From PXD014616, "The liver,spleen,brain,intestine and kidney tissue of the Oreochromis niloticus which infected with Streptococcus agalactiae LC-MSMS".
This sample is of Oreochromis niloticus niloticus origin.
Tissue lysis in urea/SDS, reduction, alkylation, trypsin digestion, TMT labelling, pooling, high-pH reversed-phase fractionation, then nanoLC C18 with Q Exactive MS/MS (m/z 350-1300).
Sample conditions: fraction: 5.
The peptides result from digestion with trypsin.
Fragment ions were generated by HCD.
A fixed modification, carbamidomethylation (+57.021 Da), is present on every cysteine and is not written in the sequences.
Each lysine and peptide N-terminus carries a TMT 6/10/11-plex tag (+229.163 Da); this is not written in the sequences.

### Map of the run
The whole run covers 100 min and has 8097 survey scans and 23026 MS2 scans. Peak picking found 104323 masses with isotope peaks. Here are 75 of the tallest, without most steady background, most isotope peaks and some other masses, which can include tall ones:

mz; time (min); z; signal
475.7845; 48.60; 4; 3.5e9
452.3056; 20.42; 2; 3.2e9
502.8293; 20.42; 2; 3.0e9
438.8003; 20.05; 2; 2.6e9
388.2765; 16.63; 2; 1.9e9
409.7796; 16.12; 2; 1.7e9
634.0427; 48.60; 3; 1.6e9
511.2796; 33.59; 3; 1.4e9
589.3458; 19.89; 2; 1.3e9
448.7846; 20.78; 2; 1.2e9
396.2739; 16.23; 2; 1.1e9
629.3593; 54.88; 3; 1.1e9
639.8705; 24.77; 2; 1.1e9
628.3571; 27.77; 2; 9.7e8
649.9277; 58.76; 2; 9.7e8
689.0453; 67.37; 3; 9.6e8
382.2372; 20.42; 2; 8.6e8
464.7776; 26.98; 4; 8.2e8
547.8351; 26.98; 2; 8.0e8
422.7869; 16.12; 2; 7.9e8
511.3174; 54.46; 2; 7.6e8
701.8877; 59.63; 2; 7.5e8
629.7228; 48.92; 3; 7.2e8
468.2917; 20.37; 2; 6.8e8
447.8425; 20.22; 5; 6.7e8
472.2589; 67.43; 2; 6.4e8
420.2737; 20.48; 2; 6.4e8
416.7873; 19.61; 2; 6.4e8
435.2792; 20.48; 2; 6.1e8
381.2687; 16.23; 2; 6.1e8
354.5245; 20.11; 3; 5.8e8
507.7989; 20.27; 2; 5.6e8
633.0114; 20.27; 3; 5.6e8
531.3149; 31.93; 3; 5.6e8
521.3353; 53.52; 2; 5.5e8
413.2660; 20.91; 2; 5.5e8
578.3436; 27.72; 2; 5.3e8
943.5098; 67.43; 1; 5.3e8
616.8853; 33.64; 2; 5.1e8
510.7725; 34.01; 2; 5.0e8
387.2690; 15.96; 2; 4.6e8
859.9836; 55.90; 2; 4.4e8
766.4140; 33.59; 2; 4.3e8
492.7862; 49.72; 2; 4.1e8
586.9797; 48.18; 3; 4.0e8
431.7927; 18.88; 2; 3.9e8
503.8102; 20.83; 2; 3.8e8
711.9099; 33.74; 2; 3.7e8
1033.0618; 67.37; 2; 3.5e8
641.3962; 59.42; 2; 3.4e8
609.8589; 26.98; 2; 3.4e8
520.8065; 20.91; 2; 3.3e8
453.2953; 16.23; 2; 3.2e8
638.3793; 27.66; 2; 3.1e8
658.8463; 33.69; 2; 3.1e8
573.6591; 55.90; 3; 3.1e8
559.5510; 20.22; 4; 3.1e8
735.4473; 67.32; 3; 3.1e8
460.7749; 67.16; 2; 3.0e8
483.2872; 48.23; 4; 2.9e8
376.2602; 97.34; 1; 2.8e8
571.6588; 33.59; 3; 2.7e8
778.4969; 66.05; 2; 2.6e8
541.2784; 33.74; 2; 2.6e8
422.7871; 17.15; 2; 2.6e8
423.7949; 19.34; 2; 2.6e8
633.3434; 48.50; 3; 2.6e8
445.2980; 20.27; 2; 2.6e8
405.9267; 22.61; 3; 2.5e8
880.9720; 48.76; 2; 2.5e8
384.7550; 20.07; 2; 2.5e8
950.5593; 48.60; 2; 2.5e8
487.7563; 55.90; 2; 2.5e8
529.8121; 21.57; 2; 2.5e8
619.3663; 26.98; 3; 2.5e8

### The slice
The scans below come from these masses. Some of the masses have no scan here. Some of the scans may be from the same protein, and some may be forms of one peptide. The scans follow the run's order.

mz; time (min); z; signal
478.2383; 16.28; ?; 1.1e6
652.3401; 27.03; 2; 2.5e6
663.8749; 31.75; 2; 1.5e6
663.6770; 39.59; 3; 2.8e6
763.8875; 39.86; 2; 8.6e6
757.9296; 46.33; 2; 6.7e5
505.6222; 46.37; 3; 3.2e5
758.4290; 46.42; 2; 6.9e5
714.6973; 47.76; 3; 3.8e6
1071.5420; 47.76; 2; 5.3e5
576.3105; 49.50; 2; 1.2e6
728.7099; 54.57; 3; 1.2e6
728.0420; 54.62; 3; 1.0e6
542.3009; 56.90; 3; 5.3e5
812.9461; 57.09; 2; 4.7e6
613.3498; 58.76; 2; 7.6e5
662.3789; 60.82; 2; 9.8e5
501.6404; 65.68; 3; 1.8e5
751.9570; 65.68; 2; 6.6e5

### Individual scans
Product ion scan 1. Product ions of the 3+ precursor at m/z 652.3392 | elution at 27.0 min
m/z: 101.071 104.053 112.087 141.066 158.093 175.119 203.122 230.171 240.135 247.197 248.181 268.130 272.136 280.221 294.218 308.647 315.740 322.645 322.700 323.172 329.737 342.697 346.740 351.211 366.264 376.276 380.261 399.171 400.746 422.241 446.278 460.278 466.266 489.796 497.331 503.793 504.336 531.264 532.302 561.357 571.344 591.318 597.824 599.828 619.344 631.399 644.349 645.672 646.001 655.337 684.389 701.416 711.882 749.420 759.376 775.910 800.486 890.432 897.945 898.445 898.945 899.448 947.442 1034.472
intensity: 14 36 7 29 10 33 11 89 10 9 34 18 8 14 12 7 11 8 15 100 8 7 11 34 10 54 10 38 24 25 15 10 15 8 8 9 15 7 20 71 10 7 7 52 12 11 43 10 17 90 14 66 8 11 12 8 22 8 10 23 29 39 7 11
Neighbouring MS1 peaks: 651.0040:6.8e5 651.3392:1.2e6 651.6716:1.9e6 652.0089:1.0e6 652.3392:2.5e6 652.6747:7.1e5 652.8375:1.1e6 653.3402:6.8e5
Top hit: KATCSGMDIQNNR selected as M+2
Conf.: 90%
Ions assigned: 101.071: imm Q; 104.053: imm M; 112.087: imm R-NH3; 158.093: y1-NH3+; 175.119: y1+; 230.171: cleaved tag; 272.136: y2-NH3+; 294.218: b1++; 329.737: b2++; 380.261: b3++; 460.278: b4++; 503.793: b5++; 531.264: y4+; 532.302: b6++; 597.824: b7++; 644.349: y5+; 645.672: prec-H2O+++; 646.001: prec-NH3+++; 655.337: b8++; 711.882: b9++; 759.376: y6+; 775.910: b10++; 947.442: y8+; 1034.472: y9+

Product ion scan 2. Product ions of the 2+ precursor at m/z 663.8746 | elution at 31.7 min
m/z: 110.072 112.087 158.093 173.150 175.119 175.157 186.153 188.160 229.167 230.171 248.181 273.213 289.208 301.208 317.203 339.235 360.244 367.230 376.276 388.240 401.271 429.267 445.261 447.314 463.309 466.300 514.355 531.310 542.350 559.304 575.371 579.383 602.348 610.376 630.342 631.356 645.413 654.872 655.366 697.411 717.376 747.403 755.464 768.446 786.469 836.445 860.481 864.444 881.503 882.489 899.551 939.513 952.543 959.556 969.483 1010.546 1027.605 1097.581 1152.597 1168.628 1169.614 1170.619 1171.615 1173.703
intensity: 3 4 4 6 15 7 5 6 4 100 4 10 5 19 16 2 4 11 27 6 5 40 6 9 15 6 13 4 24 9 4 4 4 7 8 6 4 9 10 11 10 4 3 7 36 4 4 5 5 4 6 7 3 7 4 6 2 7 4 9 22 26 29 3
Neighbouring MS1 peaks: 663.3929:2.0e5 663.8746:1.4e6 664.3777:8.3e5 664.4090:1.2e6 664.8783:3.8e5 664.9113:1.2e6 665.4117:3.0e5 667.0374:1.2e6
Top hit: SAGNASFSK
Conf.: 99%
Ions assigned: 230.171: cleaved tag; 289.208: a1+; 317.203: b1+; 360.244: a2+; 376.276: y1+; 388.240: b2+; 445.261: b3+; 463.309: y2+; 531.310: a4+; 559.304: b4+; 602.348: a5+; 610.376: y3+; 630.342: b5+; 654.872: prec-H2O++; 655.366: prec-NH3++; 697.411: y4+; 717.376: b6+; 768.446: y5+; 836.445: a7+; 864.444: b7+; 882.489: y6+; 939.513: y7+; 1010.546: y8+

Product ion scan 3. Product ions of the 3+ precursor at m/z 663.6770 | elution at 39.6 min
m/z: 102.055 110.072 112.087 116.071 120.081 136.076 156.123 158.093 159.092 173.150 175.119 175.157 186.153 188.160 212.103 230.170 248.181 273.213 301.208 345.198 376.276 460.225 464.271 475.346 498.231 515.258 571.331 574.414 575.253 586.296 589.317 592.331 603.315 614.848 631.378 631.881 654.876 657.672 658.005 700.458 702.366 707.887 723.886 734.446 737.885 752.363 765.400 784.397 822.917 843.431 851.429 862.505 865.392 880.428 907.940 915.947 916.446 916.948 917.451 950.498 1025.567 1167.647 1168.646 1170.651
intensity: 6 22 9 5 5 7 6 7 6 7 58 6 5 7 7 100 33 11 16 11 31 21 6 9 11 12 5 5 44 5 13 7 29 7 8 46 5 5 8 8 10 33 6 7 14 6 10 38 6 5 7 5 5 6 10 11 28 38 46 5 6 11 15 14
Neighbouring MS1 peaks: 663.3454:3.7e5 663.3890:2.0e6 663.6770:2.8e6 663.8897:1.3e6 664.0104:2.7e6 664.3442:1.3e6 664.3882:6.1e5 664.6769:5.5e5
Top hit: DDDWSKPTAPNER
Conf.: 99%
Ions assigned: 102.055: imm E; 112.087: imm R-NH3; 158.093: y1-NH3+; 159.092: imm W; 175.119: y1+; 230.170: cleaved tag; 345.198: b1+; 460.225: b2+; 498.231: y4-NH3+; 515.258: y4+; 571.331: y8++; 575.253: b3+; 586.296: y5+; 603.315: b6++; 614.848: y9++; 631.378: int(WSK); 657.672: prec-H2O+++; 658.005: prec-NH3+++; 702.366: b8++; 707.887: y10++; 737.885: b9++; 765.400: y11++; 784.397: y7+; 822.917: y12++; 843.431: b11++
Likely co-fragmented peptide: AYQCVVK/2 at m/z 663.39, with 376.276: y1+; 464.271: b2+; 475.346: y2+; 574.414: y3+; 592.331: b3+; 734.446: y4+; 752.363: b4+; 851.429: b5+; 862.505: y5+; 950.498: b6+; 1025.567: y6+

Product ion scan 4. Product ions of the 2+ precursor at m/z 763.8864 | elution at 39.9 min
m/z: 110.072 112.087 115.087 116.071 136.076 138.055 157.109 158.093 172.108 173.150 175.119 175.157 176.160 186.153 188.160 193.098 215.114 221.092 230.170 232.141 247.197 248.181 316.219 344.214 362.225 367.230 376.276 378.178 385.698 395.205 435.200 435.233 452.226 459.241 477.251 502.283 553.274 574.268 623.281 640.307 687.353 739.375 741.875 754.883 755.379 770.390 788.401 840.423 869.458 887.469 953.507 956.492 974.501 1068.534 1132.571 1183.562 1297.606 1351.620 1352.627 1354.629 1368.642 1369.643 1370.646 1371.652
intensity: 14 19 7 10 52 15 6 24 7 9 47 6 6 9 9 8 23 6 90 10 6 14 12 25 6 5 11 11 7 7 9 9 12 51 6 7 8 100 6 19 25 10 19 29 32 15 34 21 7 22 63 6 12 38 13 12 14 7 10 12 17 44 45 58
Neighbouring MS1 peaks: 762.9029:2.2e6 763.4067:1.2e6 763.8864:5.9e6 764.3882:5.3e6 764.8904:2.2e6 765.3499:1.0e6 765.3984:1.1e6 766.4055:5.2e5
Top hit: NDDITVSTGYGR
Conf.: 99%
Ions assigned: 112.087: imm R-NH3; 136.076: imm Y; 157.109: y1-H2O+; 158.093: y1-NH3+; 175.119: y1+; 193.098: int(GY-CO); 215.114: y2-NH3+; 221.092: int(GY); 230.170: cleaved tag; 232.141: y2+; 316.219: a1+; 344.214: b1+; 378.178: y3-NH3+; 395.205: y3+; 435.200: y4-NH3+; 452.226: y4+; 459.241: b2+; 553.274: y5+; 574.268: b3+; 623.281: y6-NH3+; 640.307: y6+; 687.353: b4+; 739.375: y7+; 754.883: prec-H2O++; 755.379: prec-NH3++; 770.390: b5-H2O+; 788.401: b5+; 840.423: y8+; 869.458: b6-H2O+; 887.469: b6+; 953.507: y9+; 956.492: b7-H2O+; 974.501: b7+; 1068.534: y10+; 1132.571: b9+; 1183.562: y11+

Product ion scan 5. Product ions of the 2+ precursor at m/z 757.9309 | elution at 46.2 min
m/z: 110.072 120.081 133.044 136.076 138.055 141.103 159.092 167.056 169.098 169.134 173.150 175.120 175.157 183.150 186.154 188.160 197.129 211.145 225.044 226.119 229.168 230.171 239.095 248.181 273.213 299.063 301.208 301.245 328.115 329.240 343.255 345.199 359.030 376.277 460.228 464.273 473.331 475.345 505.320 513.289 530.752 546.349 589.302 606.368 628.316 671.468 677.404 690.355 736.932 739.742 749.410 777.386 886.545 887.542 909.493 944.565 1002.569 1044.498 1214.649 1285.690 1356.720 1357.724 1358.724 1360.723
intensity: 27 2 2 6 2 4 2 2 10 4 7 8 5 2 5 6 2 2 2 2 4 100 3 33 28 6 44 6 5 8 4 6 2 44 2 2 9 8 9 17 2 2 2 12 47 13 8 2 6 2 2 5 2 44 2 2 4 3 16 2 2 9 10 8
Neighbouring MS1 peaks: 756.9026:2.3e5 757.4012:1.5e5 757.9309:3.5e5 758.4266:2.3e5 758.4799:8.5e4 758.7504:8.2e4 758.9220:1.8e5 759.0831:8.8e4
Top hit: APDDPLATEK
Conf.: 99%
Ions assigned: 183.150: int(PL-CO); 211.145: int(PL); 230.171: cleaved tag; 273.213: a1+; 301.208: b1+; 328.115: int(PDD); 376.277: y1+; 505.320: y2+; 513.289: b3+; 606.368: y3+; 628.316: b4+; 677.404: y4+; 749.410: prec-NH3++; 887.542: y6+; 909.493: b7+; 1002.569: y7+; 1214.649: y9+

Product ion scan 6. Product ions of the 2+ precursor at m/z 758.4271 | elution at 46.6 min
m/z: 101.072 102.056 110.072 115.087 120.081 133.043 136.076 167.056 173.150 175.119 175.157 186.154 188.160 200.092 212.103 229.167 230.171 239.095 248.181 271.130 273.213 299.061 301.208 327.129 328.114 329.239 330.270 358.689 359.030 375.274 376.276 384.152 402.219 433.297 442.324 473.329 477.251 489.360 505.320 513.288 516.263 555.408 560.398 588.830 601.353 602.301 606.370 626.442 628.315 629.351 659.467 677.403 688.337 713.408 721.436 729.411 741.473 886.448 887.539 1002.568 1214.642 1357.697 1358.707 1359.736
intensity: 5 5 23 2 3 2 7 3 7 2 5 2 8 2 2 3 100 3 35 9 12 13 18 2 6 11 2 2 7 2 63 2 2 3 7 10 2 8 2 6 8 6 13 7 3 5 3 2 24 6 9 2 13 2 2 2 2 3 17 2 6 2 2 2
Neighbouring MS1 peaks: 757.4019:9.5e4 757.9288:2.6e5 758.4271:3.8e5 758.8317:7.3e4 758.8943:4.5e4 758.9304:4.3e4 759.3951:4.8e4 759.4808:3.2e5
Top hit: APDDPLATEK selected as M+1
Conf.: 99%
Ions assigned: 102.056: imm E; 230.171: cleaved tag; 273.213: a1+; 301.208: b1+; 328.114: int(PDD); 376.276: y1+; 505.320: y2+; 513.288: b3+; 606.370: y3+; 628.315: b4+; 677.403: y4+; 887.539: y6+; 1002.568: y7+; 1214.642: y9+

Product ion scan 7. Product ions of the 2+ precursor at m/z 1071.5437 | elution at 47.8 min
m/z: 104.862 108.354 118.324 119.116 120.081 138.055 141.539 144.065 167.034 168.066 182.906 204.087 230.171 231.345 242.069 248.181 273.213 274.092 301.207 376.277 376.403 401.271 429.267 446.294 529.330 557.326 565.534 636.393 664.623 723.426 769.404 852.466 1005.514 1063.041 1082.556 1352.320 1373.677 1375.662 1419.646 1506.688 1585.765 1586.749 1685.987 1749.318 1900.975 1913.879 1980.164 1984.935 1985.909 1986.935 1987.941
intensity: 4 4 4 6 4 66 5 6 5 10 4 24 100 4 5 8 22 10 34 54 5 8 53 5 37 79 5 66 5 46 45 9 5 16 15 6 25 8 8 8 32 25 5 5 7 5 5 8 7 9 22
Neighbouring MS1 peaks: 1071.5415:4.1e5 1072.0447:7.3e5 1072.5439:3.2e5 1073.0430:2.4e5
Top hit: AQQPDGSFTEESPYK
Conf.: 99%
Ions assigned: 120.081: imm F; 230.171: cleaved tag; 273.213: a1+; 301.207: b1+; 376.277: y1+; 401.271: a2+; 429.267: b2+; 529.330: a3+; 557.326: b3+; 636.393: y3+; 723.426: y4+; 769.404: b5+; 852.466: y5+; 1063.041: prec-NH3++; 1082.556: y7+; 1373.677: y10+; 1419.646: b11+; 1506.688: b12+; 1585.765: y12+

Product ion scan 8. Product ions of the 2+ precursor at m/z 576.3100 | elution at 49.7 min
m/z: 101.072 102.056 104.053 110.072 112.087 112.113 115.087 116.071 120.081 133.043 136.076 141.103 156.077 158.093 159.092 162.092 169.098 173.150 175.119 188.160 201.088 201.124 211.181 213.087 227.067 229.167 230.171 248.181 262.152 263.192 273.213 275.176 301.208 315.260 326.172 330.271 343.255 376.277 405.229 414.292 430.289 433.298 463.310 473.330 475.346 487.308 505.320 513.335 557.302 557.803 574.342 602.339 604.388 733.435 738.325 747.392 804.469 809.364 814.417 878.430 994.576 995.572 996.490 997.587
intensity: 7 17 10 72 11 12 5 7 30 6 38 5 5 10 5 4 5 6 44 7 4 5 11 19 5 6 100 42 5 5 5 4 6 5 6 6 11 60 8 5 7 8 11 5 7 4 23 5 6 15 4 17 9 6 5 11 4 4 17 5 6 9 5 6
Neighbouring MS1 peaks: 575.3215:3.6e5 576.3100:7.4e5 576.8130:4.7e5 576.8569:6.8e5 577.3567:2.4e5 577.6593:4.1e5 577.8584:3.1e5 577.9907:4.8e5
Top hit: ALMSDMVR
Conf.: 50%
Other possibilities: another sequence or form 50%
Ions assigned: 104.053: imm M; 112.087: imm R-NH3; 158.093: y1-NH3+; 175.119: y1+; 230.171: cleaved tag; 273.213: a1+; 301.208: b1+; 405.229: y3+; 414.292: b2+; 738.325: y6+; 747.392: b5+; 878.430: b6+

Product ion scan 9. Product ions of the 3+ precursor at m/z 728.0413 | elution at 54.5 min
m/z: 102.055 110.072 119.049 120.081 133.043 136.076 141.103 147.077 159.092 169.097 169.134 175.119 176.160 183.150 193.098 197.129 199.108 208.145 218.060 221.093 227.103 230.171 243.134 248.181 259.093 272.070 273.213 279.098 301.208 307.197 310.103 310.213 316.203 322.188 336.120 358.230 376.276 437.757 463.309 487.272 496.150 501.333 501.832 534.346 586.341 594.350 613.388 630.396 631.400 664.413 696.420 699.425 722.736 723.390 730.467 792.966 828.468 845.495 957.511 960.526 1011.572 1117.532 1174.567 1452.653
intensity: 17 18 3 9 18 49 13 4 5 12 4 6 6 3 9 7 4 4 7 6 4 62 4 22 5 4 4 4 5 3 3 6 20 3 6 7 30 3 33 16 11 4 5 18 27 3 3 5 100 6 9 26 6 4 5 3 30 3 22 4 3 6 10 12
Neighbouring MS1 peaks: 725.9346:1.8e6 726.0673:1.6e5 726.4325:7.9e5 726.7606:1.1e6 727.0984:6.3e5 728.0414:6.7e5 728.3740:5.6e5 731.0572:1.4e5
Top hit: QEVLEECGYDVPASK
Conf.: 99%
Ions assigned: 102.055: imm E; 133.043: imm C(cam); 136.076: imm Y; 141.103: int(PA-CO); 169.097: int(PA); 169.134: int(VP-CO); 193.098: int(GY-CO); 197.129: int(VP); 218.060: int(CG); 221.093: int(GY); 230.171: cleaved tag; 243.134: int(LE); 259.093: int(EE); 279.098: int(YD); 307.197: y4-H2O++; 316.203: y4++; 336.120: int(GYD); 358.230: b1+; 376.276: y1+; 463.309: y2+; 487.272: b2+; 496.150: int(CGYD); 534.346: y3+; 586.341: b3+; 613.388: y4-H2O+; 631.400: y4+; 699.425: b4+; 730.467: y5+; 828.468: b5+; 845.495: y6+; 957.511: b6+; 1117.532: b7+; 1174.567: b8+; 1452.653: b10+

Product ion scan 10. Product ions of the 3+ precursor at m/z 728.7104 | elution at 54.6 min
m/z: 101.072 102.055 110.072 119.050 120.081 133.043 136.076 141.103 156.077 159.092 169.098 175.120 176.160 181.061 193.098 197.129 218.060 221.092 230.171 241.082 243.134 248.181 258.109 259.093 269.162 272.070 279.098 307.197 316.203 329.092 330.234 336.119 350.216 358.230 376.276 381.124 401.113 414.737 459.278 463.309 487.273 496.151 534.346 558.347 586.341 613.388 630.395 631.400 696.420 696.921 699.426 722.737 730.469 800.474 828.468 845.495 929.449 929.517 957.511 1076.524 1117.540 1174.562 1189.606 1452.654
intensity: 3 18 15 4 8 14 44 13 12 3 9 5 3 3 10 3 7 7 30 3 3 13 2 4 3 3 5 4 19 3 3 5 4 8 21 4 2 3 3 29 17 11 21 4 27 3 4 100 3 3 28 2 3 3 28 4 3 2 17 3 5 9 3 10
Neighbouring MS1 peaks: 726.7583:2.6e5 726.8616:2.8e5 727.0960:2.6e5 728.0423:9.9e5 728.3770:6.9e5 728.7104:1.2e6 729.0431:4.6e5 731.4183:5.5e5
Top hit: QEVLEECGYDVPASK selected as M+2
Conf.: 99%
Ions assigned: 101.072: imm Q; 102.055: imm E; 133.043: imm C(cam); 136.076: imm Y; 141.103: int(PA-CO); 169.098: int(PA); 193.098: int(GY-CO); 197.129: int(VP); 218.060: int(CG); 221.092: int(GY); 230.171: cleaved tag; 241.082: int(EE-H2O); 243.134: int(LE); 259.093: int(EE); 279.098: int(YD); 307.197: y4-H2O++; 316.203: y4++; 330.234: a1+; 336.119: int(GYD); 358.230: b1+; 376.276: y1+; 381.124: int(CGY); 414.737: y6-NH3++; 459.278: a2+; 463.309: y2+; 487.273: b2+; 496.151: int(CGYD); 534.346: y3+; 558.347: a3+; 586.341: b3+; 613.388: y4-H2O+; 631.400: y4+; 699.426: b4+; 730.469: y5+; 800.474: a5+; 828.468: b5+; 845.495: y6+; 929.517: a6+; 957.511: b6+; 1117.540: b7+; 1174.562: b8+; 1452.654: b10+

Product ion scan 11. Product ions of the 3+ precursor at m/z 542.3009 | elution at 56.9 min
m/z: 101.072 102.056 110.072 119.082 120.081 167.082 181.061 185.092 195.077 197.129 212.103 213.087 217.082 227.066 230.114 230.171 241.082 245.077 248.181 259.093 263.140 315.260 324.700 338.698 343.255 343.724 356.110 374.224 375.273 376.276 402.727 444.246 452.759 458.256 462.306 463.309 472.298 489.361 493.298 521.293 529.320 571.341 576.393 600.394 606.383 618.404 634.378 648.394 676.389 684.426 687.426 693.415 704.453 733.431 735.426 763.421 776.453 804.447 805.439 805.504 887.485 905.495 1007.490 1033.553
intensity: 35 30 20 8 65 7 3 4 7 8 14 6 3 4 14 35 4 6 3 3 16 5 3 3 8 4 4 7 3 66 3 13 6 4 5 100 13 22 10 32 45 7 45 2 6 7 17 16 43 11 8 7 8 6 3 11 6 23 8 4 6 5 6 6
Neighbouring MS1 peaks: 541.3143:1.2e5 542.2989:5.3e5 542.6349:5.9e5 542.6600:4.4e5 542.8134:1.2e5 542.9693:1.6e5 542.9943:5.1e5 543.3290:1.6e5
Top hit: SGFIEEDELK
Conf.: 99%
Ions assigned: 102.056: imm E; 120.081: imm F; 230.171: cleaved tag; 374.224: b2+; 376.276: y1+; 489.361: y2+; 493.298: a3+; 521.293: b3+; 600.394: y3-H2O+; 606.383: a4+; 618.404: y3+; 634.378: b4+; 733.431: y4+; 735.426: a5+; 763.421: b5+; 1007.490: b7+

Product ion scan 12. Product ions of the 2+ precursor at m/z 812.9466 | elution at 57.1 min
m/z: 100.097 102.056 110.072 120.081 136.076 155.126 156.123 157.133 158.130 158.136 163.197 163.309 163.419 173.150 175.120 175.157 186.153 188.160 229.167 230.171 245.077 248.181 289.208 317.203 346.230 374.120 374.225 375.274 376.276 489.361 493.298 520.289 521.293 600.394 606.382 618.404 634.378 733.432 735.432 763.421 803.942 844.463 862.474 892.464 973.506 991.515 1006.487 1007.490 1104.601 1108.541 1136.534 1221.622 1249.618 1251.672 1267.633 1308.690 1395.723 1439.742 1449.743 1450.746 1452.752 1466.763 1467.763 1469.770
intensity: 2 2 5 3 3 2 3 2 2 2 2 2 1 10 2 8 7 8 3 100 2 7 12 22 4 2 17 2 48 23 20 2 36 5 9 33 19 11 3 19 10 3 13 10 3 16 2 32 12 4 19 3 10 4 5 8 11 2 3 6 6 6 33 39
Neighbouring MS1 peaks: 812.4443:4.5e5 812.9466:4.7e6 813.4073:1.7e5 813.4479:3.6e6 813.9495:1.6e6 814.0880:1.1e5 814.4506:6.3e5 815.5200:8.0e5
Same neutral mass as scan 11, in a different charge state and at about the same time. Recurring here: scan 11's b3+, b4+, b5+, b7+, y1+, y2+, y3+ and y4+.
Top hit: SGFIEEDELK
Conf.: 99%
Ions assigned: 102.056: imm E; 120.081: imm F; 230.171: cleaved tag; 245.077: int(ED); 289.208: a1+; 317.203: b1+; 346.230: a2+; 374.120: int(EED); 374.225: b2+; 376.276: y1+; 489.361: y2+; 493.298: a3+; 521.293: b3+; 600.394: y3-H2O+; 606.382: a4+; 618.404: y3+; 634.378: b4+; 733.432: y4+; 763.421: b5+; 803.942: prec-H2O++; 844.463: y5-H2O+; 862.474: y5+; 892.464: b6+; 973.506: y6-H2O+; 991.515: y6+; 1007.490: b7+; 1104.601: y7+; 1108.541: a8+; 1136.534: b8+; 1221.622: a9+; 1249.618: b9+; 1251.672: y8+; 1308.690: y9+

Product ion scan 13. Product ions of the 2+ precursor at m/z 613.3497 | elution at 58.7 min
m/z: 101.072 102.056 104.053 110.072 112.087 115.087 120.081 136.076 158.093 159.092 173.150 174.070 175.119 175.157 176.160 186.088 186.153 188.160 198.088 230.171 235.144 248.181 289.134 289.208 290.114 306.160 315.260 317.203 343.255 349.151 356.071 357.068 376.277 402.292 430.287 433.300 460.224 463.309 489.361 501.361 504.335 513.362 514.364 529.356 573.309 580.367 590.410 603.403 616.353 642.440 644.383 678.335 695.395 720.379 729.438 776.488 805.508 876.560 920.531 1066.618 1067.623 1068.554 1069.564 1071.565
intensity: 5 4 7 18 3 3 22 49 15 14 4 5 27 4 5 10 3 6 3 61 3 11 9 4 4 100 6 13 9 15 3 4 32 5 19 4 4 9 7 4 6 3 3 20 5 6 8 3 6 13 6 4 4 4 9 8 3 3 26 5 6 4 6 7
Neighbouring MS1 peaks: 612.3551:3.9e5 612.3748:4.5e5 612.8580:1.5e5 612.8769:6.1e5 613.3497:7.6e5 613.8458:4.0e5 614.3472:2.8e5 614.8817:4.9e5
Top hit: SIVLYDMR
Conf.: 90%
Ions assigned: 104.053: imm M; 112.087: imm R-NH3; 136.076: imm Y; 158.093: y1-NH3+; 175.119: y1+; 230.171: cleaved tag; 289.134: y2-NH3+; 289.208: a1+; 306.160: y2+; 317.203: b1+; 402.292: a2+; 430.287: b2+; 501.361: a3+; 529.356: b3+; 642.440: b4+; 805.508: b5+; 920.531: b6+

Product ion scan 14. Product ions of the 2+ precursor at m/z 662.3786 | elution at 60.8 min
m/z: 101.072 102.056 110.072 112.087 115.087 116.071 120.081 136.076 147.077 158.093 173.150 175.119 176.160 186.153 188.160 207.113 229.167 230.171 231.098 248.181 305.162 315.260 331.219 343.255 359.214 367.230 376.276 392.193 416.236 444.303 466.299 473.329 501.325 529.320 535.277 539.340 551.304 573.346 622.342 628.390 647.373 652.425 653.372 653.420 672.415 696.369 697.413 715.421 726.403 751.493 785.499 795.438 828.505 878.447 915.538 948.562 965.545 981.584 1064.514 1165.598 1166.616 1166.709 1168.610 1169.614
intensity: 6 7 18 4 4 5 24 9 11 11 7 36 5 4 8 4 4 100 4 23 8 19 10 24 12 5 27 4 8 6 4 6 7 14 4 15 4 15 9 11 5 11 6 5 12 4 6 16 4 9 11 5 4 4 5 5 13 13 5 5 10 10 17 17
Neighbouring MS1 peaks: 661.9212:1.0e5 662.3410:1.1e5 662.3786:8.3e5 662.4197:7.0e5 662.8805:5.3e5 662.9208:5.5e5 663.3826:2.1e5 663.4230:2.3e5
Top hit: EGLVSISSFR
Conf.: 99%
Ions assigned: 102.056: imm E; 112.087: imm R-NH3; 120.081: imm F; 158.093: y1-NH3+; 175.119: y1+; 230.171: cleaved tag; 305.162: y2-NH3+; 331.219: a1+; 359.214: b1+; 392.193: y3-NH3+; 416.236: b2+; 501.325: a3+; 529.320: b3+; 628.390: b4+; 653.372: prec-H2O++; 696.369: y6+; 697.413: b5-H2O+; 715.421: b5+; 795.438: y7+; 828.505: b6+; 915.538: b7+; 965.545: y9+
Likely co-fragmented peptide: ITEVLYK/2 at m/z 662.42, with 376.276: y1+; 444.303: b2+; 539.340: y2+; 573.346: b3+; 652.425: y3+; 672.415: b4+; 751.493: y4+; 785.499: b5+; 948.562: b6+; 981.584: y6+

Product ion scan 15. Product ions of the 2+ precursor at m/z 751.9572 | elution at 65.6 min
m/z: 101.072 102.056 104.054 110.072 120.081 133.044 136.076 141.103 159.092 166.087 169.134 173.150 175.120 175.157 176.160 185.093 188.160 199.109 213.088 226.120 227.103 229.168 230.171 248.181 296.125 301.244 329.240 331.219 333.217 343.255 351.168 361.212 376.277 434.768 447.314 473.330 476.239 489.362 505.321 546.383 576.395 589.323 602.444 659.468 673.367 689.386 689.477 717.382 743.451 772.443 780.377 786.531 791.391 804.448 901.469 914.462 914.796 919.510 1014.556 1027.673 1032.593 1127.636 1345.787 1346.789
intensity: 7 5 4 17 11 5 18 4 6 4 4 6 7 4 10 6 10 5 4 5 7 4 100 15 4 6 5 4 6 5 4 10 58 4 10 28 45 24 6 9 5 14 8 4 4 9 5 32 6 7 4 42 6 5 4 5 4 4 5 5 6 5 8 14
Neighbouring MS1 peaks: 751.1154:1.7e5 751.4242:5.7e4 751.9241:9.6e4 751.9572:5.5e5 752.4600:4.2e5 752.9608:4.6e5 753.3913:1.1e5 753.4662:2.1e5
Top hit: MDLQPSILK
Conf.: 99%
Ions assigned: 101.072: imm Q; 104.054: imm M; 230.171: cleaved tag; 333.217: a1+; 361.212: b1+; 376.277: y1+; 476.239: b2+; 489.362: y2+; 589.323: b3+; 602.444: y3+; 689.386: a4+; 689.477: y4+; 717.382: b4+; 786.531: y5+; 901.469: b6+; 1014.556: b7+; 1027.673: y7+; 1127.636: b8+

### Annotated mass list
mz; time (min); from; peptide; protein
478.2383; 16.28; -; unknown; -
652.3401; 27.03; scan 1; KATCSGMDIQNNR selected as M+2; Complement component 5 (I3IW28)
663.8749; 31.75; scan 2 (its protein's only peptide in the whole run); SAGNASFSK; SAP30L (rests on one peptide)
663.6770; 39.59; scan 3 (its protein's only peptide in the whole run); DDDWSKPTAPNER; ddx3xa (rests on one peptide)
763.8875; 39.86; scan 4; NDDITVSTGYGR; Complement component 5 (I3IW28)
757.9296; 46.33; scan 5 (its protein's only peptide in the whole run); APDDPLATEK; DNAJC9 (rests on one peptide)
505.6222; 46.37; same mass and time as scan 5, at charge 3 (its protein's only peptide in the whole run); APDDPLATEK; DNAJC9 (rests on one peptide)
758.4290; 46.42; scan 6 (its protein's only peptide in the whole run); APDDPLATEK selected as M+1; DNAJC9 (rests on one peptide)
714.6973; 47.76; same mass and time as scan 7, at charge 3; AQQPDGSFTEESPYK; Complement component 5 (I3IW28)
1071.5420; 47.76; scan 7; AQQPDGSFTEESPYK; Complement component 5 (I3IW28)
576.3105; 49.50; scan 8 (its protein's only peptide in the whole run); ALMSDMVR (uncertain); TCERG1, if the peptide is right (rests on one peptide)
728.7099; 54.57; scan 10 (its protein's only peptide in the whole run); QEVLEECGYDVPASK selected as M+2; NUDT14 (rests on one peptide)
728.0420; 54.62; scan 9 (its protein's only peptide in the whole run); QEVLEECGYDVPASK; NUDT14 (rests on one peptide)
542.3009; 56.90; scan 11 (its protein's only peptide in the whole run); SGFIEEDELK; Parvalbumin (I3KV11) (rests on one peptide)
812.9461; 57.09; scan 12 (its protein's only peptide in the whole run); SGFIEEDELK; Parvalbumin (I3KV11) (rests on one peptide)
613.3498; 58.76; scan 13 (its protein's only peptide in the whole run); SIVLYDMR; DCAF13 (rests on one peptide)
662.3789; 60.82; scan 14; EGLVSISSFR; Complement component 5 (I3IW28)
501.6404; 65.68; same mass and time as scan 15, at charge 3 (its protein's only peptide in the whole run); MDLQPSILK; POLD2 (rests on one peptide)
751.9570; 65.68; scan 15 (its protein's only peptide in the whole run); MDLQPSILK; POLD2 (rests on one peptide)

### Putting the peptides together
- Scans 1, 4, 7 and 14: 4 peptides of Complement component 5 (c5, I3IW28). These scans cover residues 1063-1072, 1123-1137, 1358-1369 and 1617-1629 of its 1691 residues.